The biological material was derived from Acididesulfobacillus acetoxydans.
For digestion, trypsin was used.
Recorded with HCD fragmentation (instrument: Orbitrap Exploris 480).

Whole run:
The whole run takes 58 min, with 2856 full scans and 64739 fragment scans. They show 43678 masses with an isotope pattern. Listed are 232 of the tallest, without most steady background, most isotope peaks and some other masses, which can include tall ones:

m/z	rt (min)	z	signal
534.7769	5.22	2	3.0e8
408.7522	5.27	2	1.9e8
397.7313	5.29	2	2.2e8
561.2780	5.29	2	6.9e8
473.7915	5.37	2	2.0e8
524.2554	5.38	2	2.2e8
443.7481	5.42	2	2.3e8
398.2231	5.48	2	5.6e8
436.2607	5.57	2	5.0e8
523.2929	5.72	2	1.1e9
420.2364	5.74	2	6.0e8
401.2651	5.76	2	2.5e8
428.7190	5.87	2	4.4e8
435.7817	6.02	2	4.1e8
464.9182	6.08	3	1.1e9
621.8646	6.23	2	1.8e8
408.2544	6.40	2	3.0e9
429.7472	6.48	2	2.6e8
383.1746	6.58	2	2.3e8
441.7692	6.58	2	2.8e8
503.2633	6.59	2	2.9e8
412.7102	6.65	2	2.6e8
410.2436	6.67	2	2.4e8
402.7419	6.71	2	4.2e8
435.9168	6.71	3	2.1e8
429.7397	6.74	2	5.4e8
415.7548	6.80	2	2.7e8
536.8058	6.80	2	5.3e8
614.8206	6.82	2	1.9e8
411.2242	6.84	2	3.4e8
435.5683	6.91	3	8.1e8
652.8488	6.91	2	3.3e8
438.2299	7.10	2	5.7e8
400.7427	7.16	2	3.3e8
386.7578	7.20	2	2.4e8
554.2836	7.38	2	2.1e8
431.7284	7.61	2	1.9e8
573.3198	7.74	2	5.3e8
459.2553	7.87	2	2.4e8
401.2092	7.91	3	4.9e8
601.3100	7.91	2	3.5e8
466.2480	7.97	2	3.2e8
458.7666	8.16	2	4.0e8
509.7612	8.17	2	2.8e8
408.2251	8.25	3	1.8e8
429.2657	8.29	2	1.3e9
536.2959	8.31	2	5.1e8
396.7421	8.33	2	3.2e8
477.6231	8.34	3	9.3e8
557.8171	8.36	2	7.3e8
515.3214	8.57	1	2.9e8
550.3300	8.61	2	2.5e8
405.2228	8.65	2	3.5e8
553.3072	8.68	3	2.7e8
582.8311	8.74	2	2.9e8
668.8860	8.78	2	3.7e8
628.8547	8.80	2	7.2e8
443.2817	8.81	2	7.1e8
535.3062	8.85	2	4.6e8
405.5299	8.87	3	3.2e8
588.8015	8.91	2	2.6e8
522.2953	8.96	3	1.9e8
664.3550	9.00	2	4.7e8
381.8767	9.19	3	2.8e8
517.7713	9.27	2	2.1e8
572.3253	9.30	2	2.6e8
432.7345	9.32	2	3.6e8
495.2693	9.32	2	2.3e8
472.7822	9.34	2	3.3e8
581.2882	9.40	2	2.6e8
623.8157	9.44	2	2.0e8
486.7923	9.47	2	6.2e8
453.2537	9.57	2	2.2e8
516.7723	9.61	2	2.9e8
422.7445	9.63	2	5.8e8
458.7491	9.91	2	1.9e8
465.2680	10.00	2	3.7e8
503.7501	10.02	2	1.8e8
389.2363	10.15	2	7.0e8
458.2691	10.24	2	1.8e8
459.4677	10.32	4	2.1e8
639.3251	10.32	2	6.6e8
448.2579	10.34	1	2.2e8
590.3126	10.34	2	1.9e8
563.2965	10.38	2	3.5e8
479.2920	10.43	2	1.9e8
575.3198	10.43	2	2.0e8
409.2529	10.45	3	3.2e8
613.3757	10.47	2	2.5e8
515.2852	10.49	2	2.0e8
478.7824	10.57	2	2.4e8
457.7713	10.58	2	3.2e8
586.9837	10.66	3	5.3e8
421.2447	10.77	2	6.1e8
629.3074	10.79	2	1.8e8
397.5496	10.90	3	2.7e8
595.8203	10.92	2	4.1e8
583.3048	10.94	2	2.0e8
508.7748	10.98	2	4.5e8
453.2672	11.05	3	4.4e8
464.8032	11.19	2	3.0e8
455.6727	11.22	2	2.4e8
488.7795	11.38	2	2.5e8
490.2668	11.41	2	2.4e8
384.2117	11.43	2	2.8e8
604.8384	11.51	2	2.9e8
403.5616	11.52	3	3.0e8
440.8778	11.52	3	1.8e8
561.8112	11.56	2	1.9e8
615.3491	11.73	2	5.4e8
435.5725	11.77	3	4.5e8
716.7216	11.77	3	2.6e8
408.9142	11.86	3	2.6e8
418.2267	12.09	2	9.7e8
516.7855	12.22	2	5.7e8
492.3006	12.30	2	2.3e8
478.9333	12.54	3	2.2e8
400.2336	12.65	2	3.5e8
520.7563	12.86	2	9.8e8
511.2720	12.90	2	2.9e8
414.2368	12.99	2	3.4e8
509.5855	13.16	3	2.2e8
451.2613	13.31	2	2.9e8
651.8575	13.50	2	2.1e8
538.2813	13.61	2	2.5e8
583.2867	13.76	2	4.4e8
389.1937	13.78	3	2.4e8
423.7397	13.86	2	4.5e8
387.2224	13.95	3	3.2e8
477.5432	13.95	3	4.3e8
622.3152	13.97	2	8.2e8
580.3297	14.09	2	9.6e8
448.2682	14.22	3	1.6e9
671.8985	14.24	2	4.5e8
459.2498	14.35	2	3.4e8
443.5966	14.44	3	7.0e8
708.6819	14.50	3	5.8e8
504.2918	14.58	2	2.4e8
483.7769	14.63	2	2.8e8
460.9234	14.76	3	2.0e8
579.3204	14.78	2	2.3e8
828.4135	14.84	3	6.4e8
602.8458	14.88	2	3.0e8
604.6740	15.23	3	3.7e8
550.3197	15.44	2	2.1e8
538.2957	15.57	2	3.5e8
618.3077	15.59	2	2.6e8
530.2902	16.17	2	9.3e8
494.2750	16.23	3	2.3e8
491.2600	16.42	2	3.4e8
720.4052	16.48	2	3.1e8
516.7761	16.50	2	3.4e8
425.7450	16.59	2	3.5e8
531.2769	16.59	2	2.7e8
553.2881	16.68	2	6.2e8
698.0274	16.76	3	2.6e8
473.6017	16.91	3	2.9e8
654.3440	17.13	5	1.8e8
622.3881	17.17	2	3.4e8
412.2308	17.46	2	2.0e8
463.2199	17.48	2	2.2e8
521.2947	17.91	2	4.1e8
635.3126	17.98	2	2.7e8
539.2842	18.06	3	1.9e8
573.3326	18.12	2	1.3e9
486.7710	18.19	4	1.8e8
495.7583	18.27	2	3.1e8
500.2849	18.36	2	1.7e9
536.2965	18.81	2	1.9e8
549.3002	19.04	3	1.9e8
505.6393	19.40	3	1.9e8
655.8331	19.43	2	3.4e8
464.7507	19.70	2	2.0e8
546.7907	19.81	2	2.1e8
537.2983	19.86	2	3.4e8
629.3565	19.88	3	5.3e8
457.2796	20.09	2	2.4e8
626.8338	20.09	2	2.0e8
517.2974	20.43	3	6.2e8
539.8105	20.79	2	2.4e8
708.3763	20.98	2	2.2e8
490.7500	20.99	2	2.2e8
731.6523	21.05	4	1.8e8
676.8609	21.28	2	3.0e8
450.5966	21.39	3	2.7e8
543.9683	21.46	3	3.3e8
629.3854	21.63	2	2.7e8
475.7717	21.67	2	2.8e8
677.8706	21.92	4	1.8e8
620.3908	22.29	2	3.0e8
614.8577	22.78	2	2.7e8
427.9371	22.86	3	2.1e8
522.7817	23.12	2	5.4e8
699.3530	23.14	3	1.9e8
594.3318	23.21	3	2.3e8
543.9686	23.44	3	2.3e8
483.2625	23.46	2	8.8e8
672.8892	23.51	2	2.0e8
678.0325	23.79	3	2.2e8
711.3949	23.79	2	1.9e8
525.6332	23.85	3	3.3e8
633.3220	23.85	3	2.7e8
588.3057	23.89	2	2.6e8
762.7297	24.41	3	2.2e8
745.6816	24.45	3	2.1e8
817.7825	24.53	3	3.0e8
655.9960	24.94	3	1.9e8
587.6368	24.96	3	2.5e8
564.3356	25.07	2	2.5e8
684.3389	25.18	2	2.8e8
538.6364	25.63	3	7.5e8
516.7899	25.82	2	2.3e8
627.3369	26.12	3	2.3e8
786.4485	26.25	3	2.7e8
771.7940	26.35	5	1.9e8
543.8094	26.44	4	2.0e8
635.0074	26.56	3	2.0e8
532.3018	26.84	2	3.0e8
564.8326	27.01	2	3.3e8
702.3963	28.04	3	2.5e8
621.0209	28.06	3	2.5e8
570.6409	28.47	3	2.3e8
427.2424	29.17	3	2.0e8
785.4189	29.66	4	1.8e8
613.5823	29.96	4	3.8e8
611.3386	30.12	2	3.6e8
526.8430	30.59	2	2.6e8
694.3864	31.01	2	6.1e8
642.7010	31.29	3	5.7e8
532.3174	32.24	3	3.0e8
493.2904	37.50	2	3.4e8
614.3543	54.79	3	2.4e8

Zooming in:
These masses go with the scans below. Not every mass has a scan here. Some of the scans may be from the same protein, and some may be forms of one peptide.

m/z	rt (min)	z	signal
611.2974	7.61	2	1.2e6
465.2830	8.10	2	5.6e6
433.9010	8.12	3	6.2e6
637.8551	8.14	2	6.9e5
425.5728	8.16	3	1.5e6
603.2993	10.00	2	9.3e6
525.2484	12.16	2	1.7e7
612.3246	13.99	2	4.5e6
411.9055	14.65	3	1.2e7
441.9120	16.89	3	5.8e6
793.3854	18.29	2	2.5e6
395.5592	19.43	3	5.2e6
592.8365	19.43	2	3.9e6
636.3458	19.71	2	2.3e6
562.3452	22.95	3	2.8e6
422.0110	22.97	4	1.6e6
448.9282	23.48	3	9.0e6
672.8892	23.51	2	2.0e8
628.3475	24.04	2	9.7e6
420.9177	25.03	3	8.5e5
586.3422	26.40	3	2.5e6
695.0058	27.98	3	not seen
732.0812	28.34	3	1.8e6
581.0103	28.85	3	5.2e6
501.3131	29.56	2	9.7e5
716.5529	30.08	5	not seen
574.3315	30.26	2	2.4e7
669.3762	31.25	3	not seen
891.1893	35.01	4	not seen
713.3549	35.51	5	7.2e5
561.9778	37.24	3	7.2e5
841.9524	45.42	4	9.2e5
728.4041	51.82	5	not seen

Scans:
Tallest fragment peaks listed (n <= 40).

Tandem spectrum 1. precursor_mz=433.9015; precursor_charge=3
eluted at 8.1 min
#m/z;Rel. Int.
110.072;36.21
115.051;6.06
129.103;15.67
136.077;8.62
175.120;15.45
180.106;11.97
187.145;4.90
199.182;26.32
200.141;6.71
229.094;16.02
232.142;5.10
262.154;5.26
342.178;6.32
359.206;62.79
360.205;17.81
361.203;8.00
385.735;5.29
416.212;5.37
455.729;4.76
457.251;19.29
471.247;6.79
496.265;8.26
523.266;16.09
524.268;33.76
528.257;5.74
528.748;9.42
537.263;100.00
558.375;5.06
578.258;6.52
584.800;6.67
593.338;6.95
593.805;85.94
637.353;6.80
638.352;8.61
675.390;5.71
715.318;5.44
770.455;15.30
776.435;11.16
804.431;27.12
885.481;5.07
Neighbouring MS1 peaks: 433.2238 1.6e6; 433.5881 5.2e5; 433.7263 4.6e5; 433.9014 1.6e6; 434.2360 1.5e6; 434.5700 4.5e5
Sequence: LLYREEHPSR
Confidence: almost certain, 99%
Peaks accounted for: 537.263 = y8^2+; 593.805 = y9^2+; 359.206 = y3; 110.072 = immonium H; 804.431 = b6; 199.182 = a2; 175.120 = y1; 180.106 = y3^2+; 776.435 = a6; 528.748 = y8-NH3^2+; 136.077 = immonium Y; 496.265 = y4; 471.247 = b7^2+; 584.800 = y9-H2O^2+; 578.258 = internal YREE; 342.178 = y3-NH3; 528.257 = y8-H2O^2+; 675.390 = b5; 262.154 = y2; 455.729 = y7^2+

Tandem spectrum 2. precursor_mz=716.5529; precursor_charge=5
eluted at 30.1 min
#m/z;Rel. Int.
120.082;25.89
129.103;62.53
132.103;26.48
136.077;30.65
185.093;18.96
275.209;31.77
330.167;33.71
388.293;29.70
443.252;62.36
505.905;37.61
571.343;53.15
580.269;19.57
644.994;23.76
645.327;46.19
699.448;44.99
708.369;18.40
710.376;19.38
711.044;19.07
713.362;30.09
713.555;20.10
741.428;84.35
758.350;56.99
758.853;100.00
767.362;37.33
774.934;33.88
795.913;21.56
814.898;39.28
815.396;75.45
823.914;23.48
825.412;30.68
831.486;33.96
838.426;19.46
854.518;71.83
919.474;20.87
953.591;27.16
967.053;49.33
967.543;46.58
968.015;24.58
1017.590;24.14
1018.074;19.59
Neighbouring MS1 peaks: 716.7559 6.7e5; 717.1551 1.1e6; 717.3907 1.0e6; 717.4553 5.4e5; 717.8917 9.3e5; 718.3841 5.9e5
Sequence: QTAAYGHFGRTDLDLPWEM[+15.9949]TDKAEALKEQAGL
Confidence: about even, 60%
Peaks accounted for: 758.853 = b14-NH3^2+; 741.428 = y7-NH3; 815.396 = b15-NH3^2+; 758.350 = b14-H2O^2+; 645.327 = y17^3+ M+1; 814.898 = b15-H2O^2+; 767.362 = b14^2+; 330.167 = internal TDL; 825.412 = y15^2+; 136.077 = immonium Y; 132.103 = y1; 120.082 = immonium F; 644.994 = y17^3+; 823.914 = b15^2+

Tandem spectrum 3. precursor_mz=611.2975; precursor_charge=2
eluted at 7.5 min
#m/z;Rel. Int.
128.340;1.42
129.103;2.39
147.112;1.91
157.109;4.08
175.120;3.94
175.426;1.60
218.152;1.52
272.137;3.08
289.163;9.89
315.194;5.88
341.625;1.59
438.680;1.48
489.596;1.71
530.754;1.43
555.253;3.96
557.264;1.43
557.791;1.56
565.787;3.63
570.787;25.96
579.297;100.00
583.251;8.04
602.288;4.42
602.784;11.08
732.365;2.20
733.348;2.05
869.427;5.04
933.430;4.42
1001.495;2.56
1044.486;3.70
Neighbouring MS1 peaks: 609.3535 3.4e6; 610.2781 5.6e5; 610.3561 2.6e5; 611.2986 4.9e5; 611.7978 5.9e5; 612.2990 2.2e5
Sequence: RWM[+15.9949]AATAENR
Confidence: highly likely, 90%
Peaks accounted for: 579.297 = p-CH4SO^2+; 602.784 = p-NH3^2+; 289.163 = y2; 315.194 = a2; 869.427 = b8-CH4SO; 602.288 = p-H2O^2+; 933.430 = b8; 157.109 = y1-H2O; 175.120 = y1; 272.137 = y2-NH3; 732.365 = y7; 733.348 = b6

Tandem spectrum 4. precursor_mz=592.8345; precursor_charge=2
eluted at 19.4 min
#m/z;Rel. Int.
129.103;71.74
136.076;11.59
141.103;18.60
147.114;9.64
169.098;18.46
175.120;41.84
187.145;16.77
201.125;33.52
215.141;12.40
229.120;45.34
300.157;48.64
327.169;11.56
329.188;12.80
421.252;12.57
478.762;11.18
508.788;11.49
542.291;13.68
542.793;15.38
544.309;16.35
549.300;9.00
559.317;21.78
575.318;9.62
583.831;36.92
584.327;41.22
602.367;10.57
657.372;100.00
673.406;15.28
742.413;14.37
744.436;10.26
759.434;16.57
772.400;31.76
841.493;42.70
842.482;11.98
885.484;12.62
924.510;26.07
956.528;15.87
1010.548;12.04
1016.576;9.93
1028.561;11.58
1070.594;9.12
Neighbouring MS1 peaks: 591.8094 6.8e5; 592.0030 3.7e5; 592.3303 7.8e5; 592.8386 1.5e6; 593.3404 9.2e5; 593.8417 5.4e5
Sequence: PAGTVSIPMRR
Confidence: almost certain, 99%
Peaks accounted for: 175.120 = y1; 584.327 = p-NH3^2+; 583.831 = p-H2O^2+; 559.317 = y4; 141.103 = a2; 169.098 = b2; 759.434 = y6; 544.309 = y10^2+; 742.413 = y6-NH3; 542.291 = y4-NH3; 1010.548 = b10; 327.169 = b4; 508.788 = y9^2+; 1016.576 = y9; 1070.594 = y10-NH3

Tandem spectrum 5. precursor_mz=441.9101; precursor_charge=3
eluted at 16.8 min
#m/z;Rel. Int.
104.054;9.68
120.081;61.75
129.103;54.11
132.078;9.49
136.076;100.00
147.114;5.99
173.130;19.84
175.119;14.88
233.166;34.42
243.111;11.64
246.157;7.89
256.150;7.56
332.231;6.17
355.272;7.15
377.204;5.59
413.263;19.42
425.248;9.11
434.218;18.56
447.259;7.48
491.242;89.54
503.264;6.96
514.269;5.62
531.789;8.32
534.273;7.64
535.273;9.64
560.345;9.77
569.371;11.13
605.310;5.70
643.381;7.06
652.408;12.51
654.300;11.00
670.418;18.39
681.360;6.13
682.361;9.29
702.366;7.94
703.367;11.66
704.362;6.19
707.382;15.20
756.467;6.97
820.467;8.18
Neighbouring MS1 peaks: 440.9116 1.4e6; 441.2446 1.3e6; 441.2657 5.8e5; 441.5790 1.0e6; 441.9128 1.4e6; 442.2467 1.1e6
Sequence: KIIVDTYGGMAR
Confidence: almost certain, 99%
Peaks accounted for: 136.076 = immonium Y; 491.242 = y5; 434.218 = y4; 670.418 = b6; 175.119 = y1; 652.408 = b6-H2O; 569.371 = b5; 654.300 = y6; 104.054 = immonium M; 246.157 = y2; 355.272 = b3; 377.204 = y3

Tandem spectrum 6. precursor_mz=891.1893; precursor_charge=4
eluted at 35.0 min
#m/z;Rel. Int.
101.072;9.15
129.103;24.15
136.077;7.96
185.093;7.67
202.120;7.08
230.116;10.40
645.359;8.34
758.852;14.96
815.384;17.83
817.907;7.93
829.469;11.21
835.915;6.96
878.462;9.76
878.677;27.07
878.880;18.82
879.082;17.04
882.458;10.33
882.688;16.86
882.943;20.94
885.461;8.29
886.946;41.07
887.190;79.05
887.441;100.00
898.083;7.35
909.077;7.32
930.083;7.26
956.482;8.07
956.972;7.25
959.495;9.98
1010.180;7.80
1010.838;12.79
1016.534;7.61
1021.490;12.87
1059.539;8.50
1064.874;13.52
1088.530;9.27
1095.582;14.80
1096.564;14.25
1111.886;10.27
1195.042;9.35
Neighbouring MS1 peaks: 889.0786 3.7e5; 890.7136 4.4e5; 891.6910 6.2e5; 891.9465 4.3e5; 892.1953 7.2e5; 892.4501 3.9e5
Sequence: [-17.0265]-QTAAYGHFGRTDLDLPWEM[+15.9949]TDKAEALKEQAGL
Confidence: about even, 60%
Peaks accounted for: 815.384 = b15^2+; 758.852 = b14^2+; 1021.490 = b18^2+; 829.469 = y8; 101.072 = immonium Q; 645.359 = y6; 136.077 = immonium Y; 185.093 = a2

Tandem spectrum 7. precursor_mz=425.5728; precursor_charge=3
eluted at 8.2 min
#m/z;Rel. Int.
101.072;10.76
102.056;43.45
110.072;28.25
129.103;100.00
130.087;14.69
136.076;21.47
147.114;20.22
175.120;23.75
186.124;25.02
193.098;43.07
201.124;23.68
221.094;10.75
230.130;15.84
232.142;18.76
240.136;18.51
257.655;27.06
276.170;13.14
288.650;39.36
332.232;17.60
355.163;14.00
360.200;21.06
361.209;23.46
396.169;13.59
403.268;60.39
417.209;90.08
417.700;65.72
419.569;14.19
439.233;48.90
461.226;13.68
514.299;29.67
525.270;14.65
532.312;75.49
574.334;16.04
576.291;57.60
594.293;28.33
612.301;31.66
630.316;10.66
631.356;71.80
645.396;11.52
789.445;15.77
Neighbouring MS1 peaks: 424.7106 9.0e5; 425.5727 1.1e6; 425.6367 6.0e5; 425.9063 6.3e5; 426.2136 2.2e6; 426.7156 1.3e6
Sequence: EKDLGSLEAGKK
Confidence: almost certain, 99%
Peaks accounted for: 129.103 = y1-H2O; 532.312 = y5; 403.268 = y4; 102.056 = a1; 612.301 = b6-H2O; 514.299 = y5-H2O; 257.655 = y5-H2O^2+; 147.114 = y1; 240.136 = b2-H2O; 332.232 = y3; 789.445 = y8; 130.087 = y1-NH3; 525.270 = b5-H2O; 419.569 = p-H2O^3+; 355.163 = b3-H2O; 645.396 = y6; 630.316 = b6

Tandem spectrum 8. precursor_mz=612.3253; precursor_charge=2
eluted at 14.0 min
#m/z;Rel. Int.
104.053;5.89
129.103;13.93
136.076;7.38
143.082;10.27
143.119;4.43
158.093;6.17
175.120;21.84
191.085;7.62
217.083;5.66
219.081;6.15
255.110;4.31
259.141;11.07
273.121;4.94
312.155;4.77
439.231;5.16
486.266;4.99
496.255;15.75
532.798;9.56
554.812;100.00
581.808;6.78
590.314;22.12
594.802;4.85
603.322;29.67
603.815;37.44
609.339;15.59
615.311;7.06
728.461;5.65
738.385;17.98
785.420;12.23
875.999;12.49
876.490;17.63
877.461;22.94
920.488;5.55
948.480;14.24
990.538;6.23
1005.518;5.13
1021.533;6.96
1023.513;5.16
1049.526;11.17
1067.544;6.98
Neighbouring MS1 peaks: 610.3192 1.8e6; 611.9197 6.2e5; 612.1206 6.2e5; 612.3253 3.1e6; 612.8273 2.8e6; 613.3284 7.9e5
Sequence: DTIREIGYTR
Confidence: almost certain, 99%
Peaks accounted for: 554.812 = y9^2+; 603.815 = p-NH3^2+; 603.322 = p-H2O^2+; 877.461 = y7-NH3; 175.120 = y1; 738.385 = y6; 496.255 = y4; 609.339 = y5; 948.480 = b8; 785.420 = b7; 1049.526 = b9; 259.141 = y2-NH3; 136.076 = immonium Y; 615.311 = b5; 1021.533 = a9; 990.538 = y8-NH3; 158.093 = y1-NH3; 217.083 = b2; 920.488 = a8; 439.231 = y3; 486.266 = b4; 312.155 = b3-H2O

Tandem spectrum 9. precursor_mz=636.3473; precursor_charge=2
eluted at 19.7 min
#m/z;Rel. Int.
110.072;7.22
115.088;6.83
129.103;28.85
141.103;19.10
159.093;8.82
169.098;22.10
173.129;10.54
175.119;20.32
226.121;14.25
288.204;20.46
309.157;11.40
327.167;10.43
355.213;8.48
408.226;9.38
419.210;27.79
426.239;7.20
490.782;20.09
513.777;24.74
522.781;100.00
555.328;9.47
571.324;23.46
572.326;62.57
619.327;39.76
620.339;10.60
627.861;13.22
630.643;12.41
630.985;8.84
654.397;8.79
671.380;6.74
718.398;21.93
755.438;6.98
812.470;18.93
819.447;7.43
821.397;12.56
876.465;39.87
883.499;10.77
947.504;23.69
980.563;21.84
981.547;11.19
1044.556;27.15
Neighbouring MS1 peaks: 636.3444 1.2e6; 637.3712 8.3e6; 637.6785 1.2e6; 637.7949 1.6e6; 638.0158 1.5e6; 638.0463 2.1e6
Sequence: GGIPAGTVSIPM[+15.9949]R
Confidence: almost certain, 99%
Peaks accounted for: 522.781 = y10^2+; 876.465 = y8; 619.327 = y5; 419.210 = y3; 1044.556 = y10; 513.777 = y10-H2O^2+; 947.504 = y9; 169.098 = internal PA; 718.398 = y6; 980.563 = y10-CH4SO; 175.119 = y1; 490.782 = y10-CH4SO^2+; 141.103 = internal PA-CO; 812.470 = y8-CH4SO; 226.121 = internal PAG; 883.499 = y9-CH4SO; 327.167 = internal PAGT; 555.328 = y5-CH4SO; 654.397 = y6-CH4SO; 355.213 = y3-CH4SO; 819.447 = y7; 426.239 = internal PAGTV

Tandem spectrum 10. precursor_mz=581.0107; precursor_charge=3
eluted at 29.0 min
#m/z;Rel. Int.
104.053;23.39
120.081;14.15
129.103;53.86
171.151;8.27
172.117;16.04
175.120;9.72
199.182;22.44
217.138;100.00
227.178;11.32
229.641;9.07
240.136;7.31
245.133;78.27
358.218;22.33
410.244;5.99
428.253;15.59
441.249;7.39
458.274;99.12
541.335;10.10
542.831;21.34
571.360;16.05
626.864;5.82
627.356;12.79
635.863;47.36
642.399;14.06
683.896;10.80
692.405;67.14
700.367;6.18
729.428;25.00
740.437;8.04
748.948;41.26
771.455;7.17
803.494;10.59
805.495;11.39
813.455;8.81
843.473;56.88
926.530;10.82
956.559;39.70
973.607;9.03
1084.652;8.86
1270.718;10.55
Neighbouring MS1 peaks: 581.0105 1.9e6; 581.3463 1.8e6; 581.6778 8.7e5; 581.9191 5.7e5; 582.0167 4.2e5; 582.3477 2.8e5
Sequence: MLIIGEKLNSAIPSVR
Confidence: almost certain, 99%
Peaks accounted for: 217.138 = a2; 458.274 = y4; 245.133 = b2; 692.405 = y13^2+; 843.473 = y8; 635.863 = y12^2+; 748.948 = y14^2+; 956.559 = y9; 729.428 = y7; 104.053 = immonium M; 199.182 = internal LI-CO; 358.218 = b3; 542.831 = y10^2+; 571.360 = y5; 428.253 = internal IGEK; 642.399 = y6; 627.356 = y12-NH3^2+; 805.495 = y15^2+; 227.178 = internal LI; 683.896 = y13-NH3^2+; 1270.718 = y12; 175.120 = y1; 229.641 = y4^2+; 1084.652 = y10; 740.437 = y14-NH3^2+; 441.249 = y4-NH3; 626.864 = y12-H2O^2+

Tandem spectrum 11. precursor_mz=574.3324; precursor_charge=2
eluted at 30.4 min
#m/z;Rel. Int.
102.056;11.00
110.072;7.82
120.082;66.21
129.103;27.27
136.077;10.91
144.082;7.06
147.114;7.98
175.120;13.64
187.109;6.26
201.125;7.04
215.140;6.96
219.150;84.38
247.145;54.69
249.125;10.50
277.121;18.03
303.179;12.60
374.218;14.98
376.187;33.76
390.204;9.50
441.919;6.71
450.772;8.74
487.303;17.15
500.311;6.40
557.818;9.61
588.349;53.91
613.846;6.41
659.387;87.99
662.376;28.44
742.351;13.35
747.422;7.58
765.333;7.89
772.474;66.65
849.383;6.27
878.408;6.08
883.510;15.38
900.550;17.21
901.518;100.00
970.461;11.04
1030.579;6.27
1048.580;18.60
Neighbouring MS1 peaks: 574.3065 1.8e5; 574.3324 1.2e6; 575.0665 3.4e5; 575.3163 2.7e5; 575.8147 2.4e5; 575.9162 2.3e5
Sequence: VFELATLAGAR
Confidence: almost certain, 99%
Peaks accounted for: 901.518 = y9; 659.387 = y7; 219.150 = a2; 772.474 = y8; 120.082 = immonium F; 247.145 = b2; 588.349 = y6; 376.187 = b3; 1048.580 = y10; 277.121 = internal FE; 487.303 = y5; 883.510 = y9-H2O; 374.218 = y4; 175.120 = y1; 303.179 = y3; 102.056 = immonium E; 249.125 = internal FE-CO; 390.204 = internal FEL; 215.140 = internal TL; 1030.579 = y10-H2O

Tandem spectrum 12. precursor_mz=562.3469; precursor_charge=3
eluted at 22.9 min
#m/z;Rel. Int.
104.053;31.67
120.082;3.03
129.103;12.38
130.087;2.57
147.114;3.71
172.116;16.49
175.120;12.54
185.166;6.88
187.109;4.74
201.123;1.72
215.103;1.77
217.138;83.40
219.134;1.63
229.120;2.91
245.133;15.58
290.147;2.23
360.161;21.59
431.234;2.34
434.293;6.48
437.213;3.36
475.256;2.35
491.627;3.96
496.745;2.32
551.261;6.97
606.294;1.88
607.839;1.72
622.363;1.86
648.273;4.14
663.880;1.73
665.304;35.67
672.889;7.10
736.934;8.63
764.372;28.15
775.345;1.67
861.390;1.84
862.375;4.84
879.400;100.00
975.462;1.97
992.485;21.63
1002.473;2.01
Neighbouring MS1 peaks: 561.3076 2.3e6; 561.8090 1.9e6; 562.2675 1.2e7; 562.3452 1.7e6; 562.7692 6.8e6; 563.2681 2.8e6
Sequence: LVKTNFDLRPAGIIK
Confidence: highly likely, 90%
Peaks accounted for: 129.103 = y1-H2O; 736.934 = y13^2+; 672.889 = y12^2+; 185.166 = a2; 434.293 = y8^2+; 491.627 = y13^3+; 147.114 = y1; 120.082 = immonium F; 130.087 = y1-NH3; 622.363 = y11^2+; 663.880 = y12-H2O^2+
Probable second peptide in the scan: MLDVNNFDR (2+, m/z 562.27): 175.120 = y1; 245.133 = b2; 290.147 = y2; 360.161 = b3; 437.213 = y3; 551.261 = y4; 665.304 = y5; 764.372 = y6; 879.400 = y7; 992.485 = y8

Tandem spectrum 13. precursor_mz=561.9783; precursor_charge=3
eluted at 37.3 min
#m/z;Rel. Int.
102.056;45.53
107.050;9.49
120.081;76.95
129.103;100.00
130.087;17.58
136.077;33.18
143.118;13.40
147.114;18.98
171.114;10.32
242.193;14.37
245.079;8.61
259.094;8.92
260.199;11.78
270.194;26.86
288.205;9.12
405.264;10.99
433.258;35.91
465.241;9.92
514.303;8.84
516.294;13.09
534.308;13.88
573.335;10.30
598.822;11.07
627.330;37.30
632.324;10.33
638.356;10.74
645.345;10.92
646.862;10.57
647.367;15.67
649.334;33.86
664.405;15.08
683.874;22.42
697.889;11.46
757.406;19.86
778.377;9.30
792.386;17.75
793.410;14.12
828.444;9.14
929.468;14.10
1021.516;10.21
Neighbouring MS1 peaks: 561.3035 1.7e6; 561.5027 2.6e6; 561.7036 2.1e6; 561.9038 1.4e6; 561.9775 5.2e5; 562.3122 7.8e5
Sequence: VAFLGGPLHFMPELR
Confidence: almost certain, 99%
Peaks accounted for: 120.081 = immonium F; 102.056 = immonium E; 627.330 = y11^2+; 270.194 = y2-H2O; 683.874 = y12^2+; 757.406 = y13^2+; 929.468 = y7; 143.118 = a2; 598.822 = y10^2+; 645.345 = y5; 171.114 = b2; 465.241 = y7^2+; 288.205 = y2; 514.303 = y4

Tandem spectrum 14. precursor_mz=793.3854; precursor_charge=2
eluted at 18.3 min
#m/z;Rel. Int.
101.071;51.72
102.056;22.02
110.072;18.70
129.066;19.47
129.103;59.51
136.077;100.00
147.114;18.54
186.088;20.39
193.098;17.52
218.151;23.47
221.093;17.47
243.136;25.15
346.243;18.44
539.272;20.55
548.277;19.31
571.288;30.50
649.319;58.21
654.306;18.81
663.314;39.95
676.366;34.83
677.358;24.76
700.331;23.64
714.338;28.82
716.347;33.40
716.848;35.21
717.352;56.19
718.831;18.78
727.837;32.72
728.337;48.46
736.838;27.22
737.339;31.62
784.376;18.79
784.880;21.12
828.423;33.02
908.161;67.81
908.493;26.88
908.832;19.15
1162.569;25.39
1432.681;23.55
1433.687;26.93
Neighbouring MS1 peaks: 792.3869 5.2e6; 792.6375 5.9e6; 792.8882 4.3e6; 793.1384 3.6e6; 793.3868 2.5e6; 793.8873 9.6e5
Sequence: IARDDEKGGYGYEL
Confidence: almost certain, 99%
Peaks accounted for: 136.077 = immonium Y; 728.337 = b13^2+ M+1; 663.314 = b12^2+; 828.423 = b7; 727.837 = b13^2+; 737.339 = y13^2+ M+1; 571.288 = b5; 736.838 = y13^2+; 243.136 = y2-H2O; 700.331 = b6; 102.056 = immonium E; 784.880 = p-H2O^2+ M+1; 654.306 = b12-H2O^2+; 784.376 = p-H2O^2+; 718.831 = b13-H2O^2+

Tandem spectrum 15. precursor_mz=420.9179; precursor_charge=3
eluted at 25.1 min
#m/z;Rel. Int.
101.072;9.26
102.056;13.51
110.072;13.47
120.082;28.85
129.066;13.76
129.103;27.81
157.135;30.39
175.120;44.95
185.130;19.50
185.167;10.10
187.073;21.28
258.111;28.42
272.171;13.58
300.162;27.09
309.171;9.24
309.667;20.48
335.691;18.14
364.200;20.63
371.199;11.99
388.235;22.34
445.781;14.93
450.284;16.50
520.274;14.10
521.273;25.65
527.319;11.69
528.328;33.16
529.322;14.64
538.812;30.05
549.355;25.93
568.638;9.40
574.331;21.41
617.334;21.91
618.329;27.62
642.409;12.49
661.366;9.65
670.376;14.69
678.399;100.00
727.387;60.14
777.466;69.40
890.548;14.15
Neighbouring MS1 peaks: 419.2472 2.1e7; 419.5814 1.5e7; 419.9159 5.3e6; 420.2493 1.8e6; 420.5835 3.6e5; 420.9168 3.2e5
Sequence: IAGELVEVFKR
Confidence: almost certain, 99%
Peaks accounted for: 678.399 = y5; 777.466 = y6; 175.120 = y1; 157.135 = a2; 538.812 = y9^2+; 120.082 = immonium F; 258.111 = internal AGE; 549.355 = y4; 574.331 = y10^2+; 187.073 = internal GE; 185.130 = b2; 450.284 = y3; 445.781 = y7^2+; 890.548 = y7; 129.066 = internal AG; 102.056 = immonium E; 371.199 = b4; 661.366 = y5-NH3; 101.072 = internal AG-CO

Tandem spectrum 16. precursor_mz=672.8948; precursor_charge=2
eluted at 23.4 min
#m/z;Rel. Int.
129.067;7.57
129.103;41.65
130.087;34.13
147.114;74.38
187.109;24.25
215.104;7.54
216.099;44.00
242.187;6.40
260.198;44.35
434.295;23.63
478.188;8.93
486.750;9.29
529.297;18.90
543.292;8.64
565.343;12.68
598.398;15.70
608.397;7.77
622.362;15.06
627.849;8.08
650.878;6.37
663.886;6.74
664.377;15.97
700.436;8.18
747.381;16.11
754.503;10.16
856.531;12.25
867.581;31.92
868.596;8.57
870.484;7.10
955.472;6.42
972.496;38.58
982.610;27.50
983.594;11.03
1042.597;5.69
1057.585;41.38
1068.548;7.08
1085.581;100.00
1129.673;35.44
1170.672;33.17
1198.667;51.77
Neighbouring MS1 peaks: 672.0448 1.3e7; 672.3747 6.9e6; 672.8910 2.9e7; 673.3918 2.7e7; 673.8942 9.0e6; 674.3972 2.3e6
Relative to scan 12, the neutral mass is about 340.24 Da lighter. Recurring here: that scan's y1, y8^2+ and y11^2+.
Sequence: TNFDLRPAGIIK
Confidence: highly likely, 90%
Peaks accounted for: 1085.581 = b10; 147.114 = y1; 1198.667 = b11; 260.198 = y2; 216.099 = b2; 129.103 = y1-H2O; 1057.585 = a10; 972.496 = b9; 1129.673 = y10; 130.087 = y1-NH3; 1170.672 = a11; 867.581 = y8; 982.610 = y9; 434.295 = y8^2+; 747.381 = b6; 664.377 = p-NH3^2+; 598.398 = y6; 622.362 = y11^2+; 565.343 = y10^2+; 754.503 = y7; 486.750 = b9^2+; 543.292 = b10^2+; 129.067 = internal AG; 1068.548 = b10-NH3; 663.886 = p-H2O^2+; 955.472 = b9-NH3; 242.187 = y2-H2O

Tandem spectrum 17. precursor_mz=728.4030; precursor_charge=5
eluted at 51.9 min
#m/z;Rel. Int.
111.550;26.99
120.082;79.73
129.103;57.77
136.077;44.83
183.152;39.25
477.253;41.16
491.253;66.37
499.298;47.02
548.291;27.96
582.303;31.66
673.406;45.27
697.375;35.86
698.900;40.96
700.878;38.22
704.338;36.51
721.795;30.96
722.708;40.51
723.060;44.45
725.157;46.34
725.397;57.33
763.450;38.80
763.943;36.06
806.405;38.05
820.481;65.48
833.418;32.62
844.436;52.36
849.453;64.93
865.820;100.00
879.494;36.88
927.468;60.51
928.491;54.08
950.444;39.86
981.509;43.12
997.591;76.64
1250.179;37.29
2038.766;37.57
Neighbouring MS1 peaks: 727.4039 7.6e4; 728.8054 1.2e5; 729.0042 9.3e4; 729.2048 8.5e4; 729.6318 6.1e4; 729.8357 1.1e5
Sequence: no peptide assigned

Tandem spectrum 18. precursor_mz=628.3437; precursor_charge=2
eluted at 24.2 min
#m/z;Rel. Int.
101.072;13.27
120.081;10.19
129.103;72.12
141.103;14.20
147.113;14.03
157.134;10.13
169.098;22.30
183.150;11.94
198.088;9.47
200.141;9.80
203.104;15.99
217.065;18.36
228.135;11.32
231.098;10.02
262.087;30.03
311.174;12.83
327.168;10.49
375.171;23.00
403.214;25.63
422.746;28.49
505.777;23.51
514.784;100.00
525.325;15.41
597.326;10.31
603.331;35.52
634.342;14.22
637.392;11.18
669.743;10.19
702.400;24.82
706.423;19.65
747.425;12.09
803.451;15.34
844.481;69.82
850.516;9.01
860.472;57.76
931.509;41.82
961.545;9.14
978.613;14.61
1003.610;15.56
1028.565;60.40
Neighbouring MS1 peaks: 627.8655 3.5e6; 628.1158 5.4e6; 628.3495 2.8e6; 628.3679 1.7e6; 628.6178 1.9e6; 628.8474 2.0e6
Against scan 9, this peptide measures about 16.01 Da lighter. Moved by the same mass: scan 9's y5 to 603.331, y6 to 702.400, y7 to 803.451, y8 to 860.472, y9 to 931.509.
Sequence: GGIPAGTVSIPMR
Confidence: highly likely, 90%
Peaks accounted for: 514.784 = y10^2+; 1028.565 = y10; 860.472 = y8; 931.509 = y9; 603.331 = y5; 403.214 = y3; 702.400 = y6; 505.777 = y10-H2O^2+; 169.098 = internal PA; 803.451 = y7; 141.103 = internal PA-CO; 228.135 = b3; 327.168 = internal PAGT; 200.141 = a3
Probable second peptide in the scan: M[+15.9949]NIQPLGDRVVIKALPLEEKTK (4+, m/z 627.87): 147.113 = y1; 262.087 = b2; 375.171 = b3; 634.342 = y5; 747.425 = y6; 844.481 = y7

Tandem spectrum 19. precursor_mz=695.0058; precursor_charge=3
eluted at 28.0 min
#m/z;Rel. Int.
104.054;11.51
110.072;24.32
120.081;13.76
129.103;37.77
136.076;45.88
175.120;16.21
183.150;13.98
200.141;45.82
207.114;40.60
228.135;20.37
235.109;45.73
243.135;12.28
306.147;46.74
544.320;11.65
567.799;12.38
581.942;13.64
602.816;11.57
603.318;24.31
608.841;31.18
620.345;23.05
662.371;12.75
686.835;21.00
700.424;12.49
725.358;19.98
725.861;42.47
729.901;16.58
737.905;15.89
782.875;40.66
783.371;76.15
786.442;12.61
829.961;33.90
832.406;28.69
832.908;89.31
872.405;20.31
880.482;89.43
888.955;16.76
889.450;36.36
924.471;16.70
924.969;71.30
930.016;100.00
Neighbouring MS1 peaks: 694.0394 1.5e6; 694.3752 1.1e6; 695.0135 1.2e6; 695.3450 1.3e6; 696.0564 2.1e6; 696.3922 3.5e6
Sequence: AYALVDNMAGGGFDAN[+0.9840]LARR
Confidence: about even, 50%
Also possible: AYALVDN[+0.9840]MAGGGFDANLARR [less likely, 20%]
The peaks do not settle the modification site.
Fragments explained for the first candidate: 832.908 = y16^2+; 783.371 = y15^2+; 924.969 = y18^2+; 306.147 = b3; 136.076 = immonium Y; 235.109 = b2; 725.861 = y14^2+; 207.114 = a2; 889.450 = y17^2+; 603.318 = y12^2+; 175.120 = y1; 120.081 = immonium F; 567.799 = y11^2+; 104.054 = immonium M

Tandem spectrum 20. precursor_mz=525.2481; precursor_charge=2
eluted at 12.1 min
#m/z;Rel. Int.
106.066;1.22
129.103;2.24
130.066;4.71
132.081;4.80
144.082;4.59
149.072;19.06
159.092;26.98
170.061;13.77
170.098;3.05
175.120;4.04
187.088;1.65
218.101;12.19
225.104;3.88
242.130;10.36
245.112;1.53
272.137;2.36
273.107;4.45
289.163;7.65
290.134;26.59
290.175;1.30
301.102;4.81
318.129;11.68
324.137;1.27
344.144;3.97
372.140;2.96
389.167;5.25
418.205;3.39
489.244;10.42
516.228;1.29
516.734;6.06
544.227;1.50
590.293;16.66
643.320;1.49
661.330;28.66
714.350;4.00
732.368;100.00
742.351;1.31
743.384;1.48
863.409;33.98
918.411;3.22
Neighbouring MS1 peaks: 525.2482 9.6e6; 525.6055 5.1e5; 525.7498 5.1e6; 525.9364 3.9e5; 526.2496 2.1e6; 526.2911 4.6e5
Against scan 3, this peptide measures about 172.10 Da lighter. Recurring here: that scan's y1, y2 and y7.
Sequence: WMAATAENR
Confidence: almost certain, 99%
Peaks accounted for: 732.368 = y7; 863.409 = y8; 661.330 = y6; 159.092 = immonium W; 290.134 = a2; 590.293 = y5; 318.129 = b2; 489.244 = y4; 289.163 = y2; 516.734 = p-NH3^2+; 389.167 = b3; 175.120 = y1; 714.350 = y7-H2O; 418.205 = y3; 272.137 = y2-NH3; 643.320 = y6-H2O

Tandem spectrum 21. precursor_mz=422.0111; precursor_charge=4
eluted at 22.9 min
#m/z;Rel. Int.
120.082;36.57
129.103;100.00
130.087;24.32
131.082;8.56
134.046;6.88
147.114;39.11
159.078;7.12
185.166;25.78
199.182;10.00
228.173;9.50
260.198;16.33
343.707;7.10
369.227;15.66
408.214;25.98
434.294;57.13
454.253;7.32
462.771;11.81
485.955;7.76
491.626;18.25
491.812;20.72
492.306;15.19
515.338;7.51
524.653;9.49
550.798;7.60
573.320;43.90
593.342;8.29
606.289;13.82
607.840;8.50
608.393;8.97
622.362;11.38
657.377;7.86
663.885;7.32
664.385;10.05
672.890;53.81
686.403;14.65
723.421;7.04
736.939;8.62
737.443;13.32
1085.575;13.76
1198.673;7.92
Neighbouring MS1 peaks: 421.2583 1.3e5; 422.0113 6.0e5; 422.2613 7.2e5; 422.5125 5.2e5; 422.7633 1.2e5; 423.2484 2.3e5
The same neutral mass as scan 12, in a different charge state and at about the same time. Shared peaks include scan 12's y1, y8^2+, y11^2+, y12^2+, y13^2+ and y13^3+.
Sequence: LVKTNFDLRPAGIIK
Confidence: almost certain, 99%
Peaks accounted for: 129.103 = y1-H2O; 434.294 = y8^2+; 672.890 = y12^2+; 147.114 = y1; 120.082 = immonium F; 185.166 = a2; 130.087 = y1-NH3; 491.812 = y9^2+; 491.626 = y13^3+; 260.198 = y2; 737.443 = y13^2+ M+1; 622.362 = y11^2+; 664.385 = y12-NH3^2+; 228.173 = internal VK; 524.653 = y14^3+; 736.939 = y13^2+; 663.885 = y12-H2O^2+

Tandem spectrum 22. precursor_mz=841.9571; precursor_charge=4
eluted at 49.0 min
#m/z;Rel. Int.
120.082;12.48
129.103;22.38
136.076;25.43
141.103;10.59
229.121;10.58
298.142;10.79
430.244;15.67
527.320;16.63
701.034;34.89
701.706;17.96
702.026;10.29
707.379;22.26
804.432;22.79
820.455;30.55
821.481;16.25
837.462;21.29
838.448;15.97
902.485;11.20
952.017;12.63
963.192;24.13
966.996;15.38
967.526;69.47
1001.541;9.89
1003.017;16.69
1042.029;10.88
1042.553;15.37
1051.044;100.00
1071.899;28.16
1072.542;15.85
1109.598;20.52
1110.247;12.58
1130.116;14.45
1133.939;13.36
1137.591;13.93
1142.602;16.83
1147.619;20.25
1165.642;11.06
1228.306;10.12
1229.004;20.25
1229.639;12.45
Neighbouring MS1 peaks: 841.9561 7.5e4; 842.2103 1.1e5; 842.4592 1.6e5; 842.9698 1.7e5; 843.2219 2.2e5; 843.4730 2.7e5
Sequence: DLLEHVIFPTVPAELLDEHTKYFINPTGR
Confidence: highly likely, 90%
Peaks accounted for: 1051.044 = y18^2+; 967.526 = b8; 701.034 = y18^3+; 820.455 = b7; 136.076 = immonium Y; 804.432 = y7; 707.379 = b6; 837.462 = p-H2O^4+; 1147.619 = b10-H2O; 1142.602 = y20-NH3^2+; 430.244 = y4; 966.996 = y16^2+; 952.017 = b17^2+; 120.082 = immonium F; 902.485 = y15^2+; 1165.642 = b10; 1042.029 = y18-H2O^2+; 298.142 = internal PAE; 229.121 = b2

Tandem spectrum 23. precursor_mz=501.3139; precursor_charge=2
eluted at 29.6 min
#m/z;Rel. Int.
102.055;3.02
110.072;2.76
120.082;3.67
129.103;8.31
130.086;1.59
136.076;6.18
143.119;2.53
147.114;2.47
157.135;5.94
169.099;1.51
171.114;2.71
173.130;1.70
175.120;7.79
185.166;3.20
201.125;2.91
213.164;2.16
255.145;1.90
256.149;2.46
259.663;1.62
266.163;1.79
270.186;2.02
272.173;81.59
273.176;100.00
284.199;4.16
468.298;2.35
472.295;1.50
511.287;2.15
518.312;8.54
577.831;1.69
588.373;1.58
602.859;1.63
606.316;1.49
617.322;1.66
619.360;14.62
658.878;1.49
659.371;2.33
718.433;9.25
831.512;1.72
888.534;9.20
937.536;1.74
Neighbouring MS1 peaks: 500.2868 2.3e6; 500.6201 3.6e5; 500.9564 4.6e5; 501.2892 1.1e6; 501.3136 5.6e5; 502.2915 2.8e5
Sequence: LGLVTPFVR
Confidence: almost certain, 99%
Peaks accounted for: 619.360 = y5; 718.433 = y6; 888.534 = y8; 518.312 = y4; 175.120 = y1; 284.199 = b3; 120.082 = immonium F; 171.114 = b2; 143.119 = a2; 831.512 = y7; 259.663 = y4^2+

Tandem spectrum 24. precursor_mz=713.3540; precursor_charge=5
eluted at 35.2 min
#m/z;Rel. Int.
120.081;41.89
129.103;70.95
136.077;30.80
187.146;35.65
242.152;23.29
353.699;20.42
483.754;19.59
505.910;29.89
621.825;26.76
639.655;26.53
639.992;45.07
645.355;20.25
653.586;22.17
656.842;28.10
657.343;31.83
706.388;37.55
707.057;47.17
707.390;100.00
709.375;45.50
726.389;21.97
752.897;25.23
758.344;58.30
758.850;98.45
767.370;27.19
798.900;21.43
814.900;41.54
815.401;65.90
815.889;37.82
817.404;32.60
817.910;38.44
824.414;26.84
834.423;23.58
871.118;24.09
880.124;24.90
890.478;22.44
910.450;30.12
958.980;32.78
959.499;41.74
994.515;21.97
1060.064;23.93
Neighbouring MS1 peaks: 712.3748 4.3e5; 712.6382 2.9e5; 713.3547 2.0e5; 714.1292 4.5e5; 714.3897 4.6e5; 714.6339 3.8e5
Sequence: QTAAYGHFGRTDLDLPWEMTDKAEALKEQAGL
Confidence: about even, 60%
Peaks accounted for: 758.850 = b14-NH3^2+; 815.401 = b15-NH3^2+; 758.344 = b14-H2O^2+; 639.992 = y17^3+ M+1; 120.081 = immonium F; 814.900 = b15-H2O^2+; 817.910 = y15^2+ M+1; 958.980 = y17^2+; 817.404 = y15^2+; 136.077 = immonium Y; 910.450 = y16^2+; 767.370 = b14^2+; 639.655 = y17^3+; 752.897 = y14^2+; 242.152 = y3-H2O; 645.355 = y6

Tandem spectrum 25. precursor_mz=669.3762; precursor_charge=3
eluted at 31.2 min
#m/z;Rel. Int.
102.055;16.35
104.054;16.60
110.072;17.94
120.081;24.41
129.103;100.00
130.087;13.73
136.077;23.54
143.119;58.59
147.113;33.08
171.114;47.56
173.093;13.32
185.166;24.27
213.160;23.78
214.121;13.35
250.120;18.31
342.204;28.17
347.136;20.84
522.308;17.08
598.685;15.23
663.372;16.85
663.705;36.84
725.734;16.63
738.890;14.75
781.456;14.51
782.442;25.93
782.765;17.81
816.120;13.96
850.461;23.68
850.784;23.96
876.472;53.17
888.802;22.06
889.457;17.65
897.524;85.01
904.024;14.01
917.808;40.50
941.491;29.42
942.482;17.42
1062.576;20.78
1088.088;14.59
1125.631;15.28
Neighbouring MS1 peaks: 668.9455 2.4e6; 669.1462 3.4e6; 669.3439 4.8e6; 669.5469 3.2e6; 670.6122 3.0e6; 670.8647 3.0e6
Sequence: EAMLNKDVEFIKELAKK
Confidence: about even, 60%
Peaks accounted for: 129.103 = y1-H2O; 663.705 = p-NH3^3+; 147.113 = y1; 120.081 = immonium F; 663.372 = p-H2O^3+; 104.054 = immonium M; 102.055 = a1; 781.456 = y13^2+; 130.087 = y1-NH3; 173.093 = a2

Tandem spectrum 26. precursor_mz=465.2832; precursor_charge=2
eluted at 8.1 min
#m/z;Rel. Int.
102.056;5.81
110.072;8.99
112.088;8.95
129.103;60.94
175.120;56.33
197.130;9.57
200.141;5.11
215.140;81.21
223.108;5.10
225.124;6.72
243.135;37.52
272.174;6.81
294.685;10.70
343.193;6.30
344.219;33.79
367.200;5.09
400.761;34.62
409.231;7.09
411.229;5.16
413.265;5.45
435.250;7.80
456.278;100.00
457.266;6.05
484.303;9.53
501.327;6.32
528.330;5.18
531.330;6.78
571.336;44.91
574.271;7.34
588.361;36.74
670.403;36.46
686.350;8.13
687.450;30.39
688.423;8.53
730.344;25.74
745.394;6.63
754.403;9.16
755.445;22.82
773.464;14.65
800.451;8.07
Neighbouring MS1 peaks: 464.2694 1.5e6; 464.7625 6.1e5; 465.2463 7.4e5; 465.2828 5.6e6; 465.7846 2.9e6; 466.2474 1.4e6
Sequence: EIVSAVRR
Confidence: almost certain, 98%
Peaks accounted for: 456.278 = p-H2O^2+; 215.140 = a2; 175.120 = y1; 571.336 = y5-NH3; 243.135 = b2; 588.361 = y5; 670.403 = y6-NH3; 400.761 = y7^2+; 344.219 = y6^2+; 755.445 = b7; 294.685 = y5^2+; 484.303 = y4-NH3; 112.088 = immonium R-NH3; 225.124 = b2-H2O; 501.327 = y4; 102.056 = a1; 413.265 = y3-NH3; 411.229 = b4-H2O

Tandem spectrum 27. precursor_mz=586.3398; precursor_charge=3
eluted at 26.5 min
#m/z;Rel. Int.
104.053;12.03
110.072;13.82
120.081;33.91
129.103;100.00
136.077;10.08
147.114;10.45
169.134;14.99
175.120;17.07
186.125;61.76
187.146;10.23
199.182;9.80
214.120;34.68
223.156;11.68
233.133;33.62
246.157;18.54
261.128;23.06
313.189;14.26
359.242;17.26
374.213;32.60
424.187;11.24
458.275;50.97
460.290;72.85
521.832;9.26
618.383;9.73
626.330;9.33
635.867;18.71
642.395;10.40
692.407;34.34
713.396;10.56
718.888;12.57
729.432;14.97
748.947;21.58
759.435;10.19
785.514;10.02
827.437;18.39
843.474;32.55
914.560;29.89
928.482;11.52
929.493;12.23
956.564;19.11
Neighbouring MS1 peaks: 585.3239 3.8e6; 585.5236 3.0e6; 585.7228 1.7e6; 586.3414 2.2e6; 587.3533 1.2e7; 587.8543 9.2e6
Against scan 10, this peptide measures about 15.99 Da heavier. The peaks in common include that scan's y4, y6, y7, y8, y9, y12^2+, y13^2+ and y14^2+. Shifted by that mass: that scan's b2 to 261.128, b3 to 374.213.
Sequence: M[+15.9949]LIIGEKLNSAIPSVR
Confidence: almost certain, 99%
Peaks accounted for: 458.275 = y4; 692.407 = y13^2+; 233.133 = a2; 374.213 = b3; 843.474 = y8; 261.128 = b2; 748.947 = y14^2+; 956.564 = y9; 635.867 = y12^2+; 175.120 = y1; 729.432 = y7; 313.189 = y6-NH3^2+; 104.053 = immonium M; 642.395 = y6

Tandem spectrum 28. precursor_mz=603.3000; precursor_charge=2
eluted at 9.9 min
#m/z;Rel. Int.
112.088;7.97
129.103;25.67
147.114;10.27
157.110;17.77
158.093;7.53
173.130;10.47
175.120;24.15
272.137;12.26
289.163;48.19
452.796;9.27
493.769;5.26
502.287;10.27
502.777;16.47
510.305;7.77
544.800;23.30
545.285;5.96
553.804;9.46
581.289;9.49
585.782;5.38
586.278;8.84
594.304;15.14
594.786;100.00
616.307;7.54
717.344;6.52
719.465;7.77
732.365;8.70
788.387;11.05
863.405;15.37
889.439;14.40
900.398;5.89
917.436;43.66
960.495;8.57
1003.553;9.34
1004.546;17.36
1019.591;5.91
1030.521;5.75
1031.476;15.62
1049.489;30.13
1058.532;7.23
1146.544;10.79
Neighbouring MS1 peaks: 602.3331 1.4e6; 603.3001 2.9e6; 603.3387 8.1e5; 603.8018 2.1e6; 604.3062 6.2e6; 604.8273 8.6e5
Against scan 3, this peptide measures about 16.00 Da lighter. Recurring here: scan 3's y1, y2 and y7. Moved by the same mass: scan 3's b6 to 717.344, b8 to 917.436.
Sequence: RWMAATAENR
Confidence: almost certain, 99%
Peaks accounted for: 594.786 = p-NH3^2+; 289.163 = y2; 917.436 = b8; 1049.489 = y9; 175.120 = y1; 157.110 = y1-H2O; 1031.476 = b9; 863.405 = y8; 889.439 = a8; 272.137 = y2-NH3; 788.387 = b7; 732.365 = y7; 112.088 = immonium R-NH3; 616.307 = b5; 158.093 = y1-NH3; 717.344 = b6; 900.398 = b8-NH3

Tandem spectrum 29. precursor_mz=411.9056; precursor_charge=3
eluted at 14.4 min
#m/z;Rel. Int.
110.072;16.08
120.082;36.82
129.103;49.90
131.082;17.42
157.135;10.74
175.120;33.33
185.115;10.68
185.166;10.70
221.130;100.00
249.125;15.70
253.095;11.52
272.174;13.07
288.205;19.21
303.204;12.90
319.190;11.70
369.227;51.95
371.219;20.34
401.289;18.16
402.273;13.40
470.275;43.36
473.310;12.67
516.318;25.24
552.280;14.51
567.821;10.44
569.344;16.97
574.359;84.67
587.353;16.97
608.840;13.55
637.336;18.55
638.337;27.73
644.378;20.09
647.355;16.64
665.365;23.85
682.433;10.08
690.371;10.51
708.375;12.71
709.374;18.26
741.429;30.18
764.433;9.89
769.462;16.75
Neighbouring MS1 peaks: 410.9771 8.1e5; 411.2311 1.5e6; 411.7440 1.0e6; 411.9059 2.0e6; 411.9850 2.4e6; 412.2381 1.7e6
Sequence: VLDHSLVTPPR
Confidence: almost certain, 99%
Peaks accounted for: 369.227 = y3; 470.275 = y4; 175.120 = y1; 665.365 = b6; 569.344 = y5; 769.462 = y7; 647.355 = b6-H2O; 110.072 = immonium H; 552.280 = b5; 272.174 = y2; 185.166 = a2; 185.115 = y3^2+; 567.821 = y10^2+; 682.433 = y6; 764.433 = b7
Probable second peptide in the scan: VSAFKEKNPGADIIR (4+, m/z 411.98): 288.205 = y2; 401.289 = y3; 516.318 = y4; 587.353 = y5; 644.378 = y6; 741.429 = y7

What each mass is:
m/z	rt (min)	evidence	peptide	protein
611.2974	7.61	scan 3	RWM[+15.9949]AATAENR	Peptidase M42, domain 2 (A0A8S0VXG9)
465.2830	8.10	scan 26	EIVSAVRR	CoA-substrate-specific enzyme activase domain protein (A0A8S0WNM3)
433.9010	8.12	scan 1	LLYREEHPSR	ftsE
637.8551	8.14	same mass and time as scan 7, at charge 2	EKDLGSLEAGKK	5-methylthioadenosine/S-adenosylhomocysteine deaminase (A0A8S0Y4I4)
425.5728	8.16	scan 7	EKDLGSLEAGKK	5-methylthioadenosine/S-adenosylhomocysteine deaminase (A0A8S0Y4I4)
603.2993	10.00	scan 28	RWMAATAENR	Peptidase M42, domain 2 (A0A8S0VXG9)
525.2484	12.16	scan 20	WMAATAENR	Peptidase M42, domain 2 (A0A8S0VXG9)
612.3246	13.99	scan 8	DTIREIGYTR	metK
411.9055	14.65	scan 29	VLDHSLVTPPR	Peptidase M42, domain 2 (A0A8S0VXG9)
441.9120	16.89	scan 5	KIIVDTYGGMAR	metK
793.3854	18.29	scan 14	IARDDEKGGYGYEL	ftsE
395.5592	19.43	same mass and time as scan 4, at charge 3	PAGTVSIPMRR	Peptidase M42, domain 2 (A0A8S0VXG9)
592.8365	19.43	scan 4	PAGTVSIPMRR	Peptidase M42, domain 2 (A0A8S0VXG9)
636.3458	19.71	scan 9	GGIPAGTVSIPM[+15.9949]R	Peptidase M42, domain 2 (A0A8S0VXG9)
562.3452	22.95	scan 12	LVKTNFDLRPAGIIK	metK
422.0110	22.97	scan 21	LVKTNFDLRPAGIIK	metK
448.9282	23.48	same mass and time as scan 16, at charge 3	TNFDLRPAGIIK	metK
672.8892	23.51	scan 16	TNFDLRPAGIIK	metK
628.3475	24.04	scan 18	GGIPAGTVSIPMR	Peptidase M42, domain 2 (A0A8S0VXG9)
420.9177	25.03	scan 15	IAGELVEVFKR	Pterin binding enzyme (A0A8S0XB51)
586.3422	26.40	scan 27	M[+15.9949]LIIGEKLNSAIPSVR	Pterin binding enzyme (A0A8S0XB51)
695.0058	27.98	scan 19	AYALVDNMAGGGFDAN[+0.9840]LARR (only a guess)	Glycoside hydrolase superfamily (A0A8S0XAI4), if the peptide is right
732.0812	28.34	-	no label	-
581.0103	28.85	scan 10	MLIIGEKLNSAIPSVR	Pterin binding enzyme (A0A8S0XB51)
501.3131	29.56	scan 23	LGLVTPFVR	Epoxyqueuosine reductase QueG (A0A8S0WPZ7)
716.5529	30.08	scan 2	QTAAYGHFGRTDLDLPWEM[+15.9949]TDKAEALKEQAGL (uncertain)	metK, if the peptide is right
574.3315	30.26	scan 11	VFELATLAGAR	5-methylthioadenosine/S-adenosylhomocysteine deaminase (A0A8S0Y4I4)
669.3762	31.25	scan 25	EAMLNKDVEFIKELAKK (uncertain)	Pterin binding enzyme (A0A8S0XB51), if the peptide is right
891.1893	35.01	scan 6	[-17.0265]-QTAAYGHFGRTDLDLPWEM[+15.9949]TDKAEALKEQAGL (uncertain)	metK, if the peptide is right
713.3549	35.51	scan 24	QTAAYGHFGRTDLDLPWEMTDKAEALKEQAGL (uncertain)	metK, if the peptide is right
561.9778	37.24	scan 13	VAFLGGPLHFMPELR	CoA-substrate-specific enzyme activase domain protein (A0A8S0WNM3)
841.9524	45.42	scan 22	DLLEHVIFPTVPAELLDEHTKYFINPTGR	metK
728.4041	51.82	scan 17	no label	-

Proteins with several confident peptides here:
- Scans 1 and 14: 2 peptides of Cell division ATP-binding protein FtsE (ftsE, A0A8S0WDZ0). These scans cover residues 47-56 and 215-228 of its 228 residues.
- Scans 3, 4, 9, 18, 20, 28 and 29: 5 peptides of Peptidase M42, domain 2 (DEACI_2553, A0A8S0VXG9). These scans cover residues 254-264, 267-276 and 300-313 of its 343 residues.
- Scans 5, 8, 12, 16, 21 and 22: 5 peptides of S-adenosylmethionine synthase (metK, A0A8S0X6W3). These scans cover residues 71-80, 213-241, 257-268 and 340-354 of its 396 residues. Scans 2, 6 and 24 may belong here too.
- Scans 7 and 11: 2 peptides of 5-methylthioadenosine/S-adenosylhomocysteine deaminase (DEACI_0277, A0A8S0Y4I4). These scans cover residues 341-351 and 356-367 of its 443 residues.
- Scans 10, 15 and 27: 2 peptides of Pterin binding enzyme (DEACI_1429, A0A8S0XB51). These scans cover residues 1-16 and 138-148 of its 263 residues. Scan 25 may belong here too.
- Scans 13 and 26: 2 peptides of CoA-substrate-specific enzyme activase domain protein (DEACI_2070, A0A8S0WNM3). These scans cover residues 209-223 and 814-821 of its 1419 residues.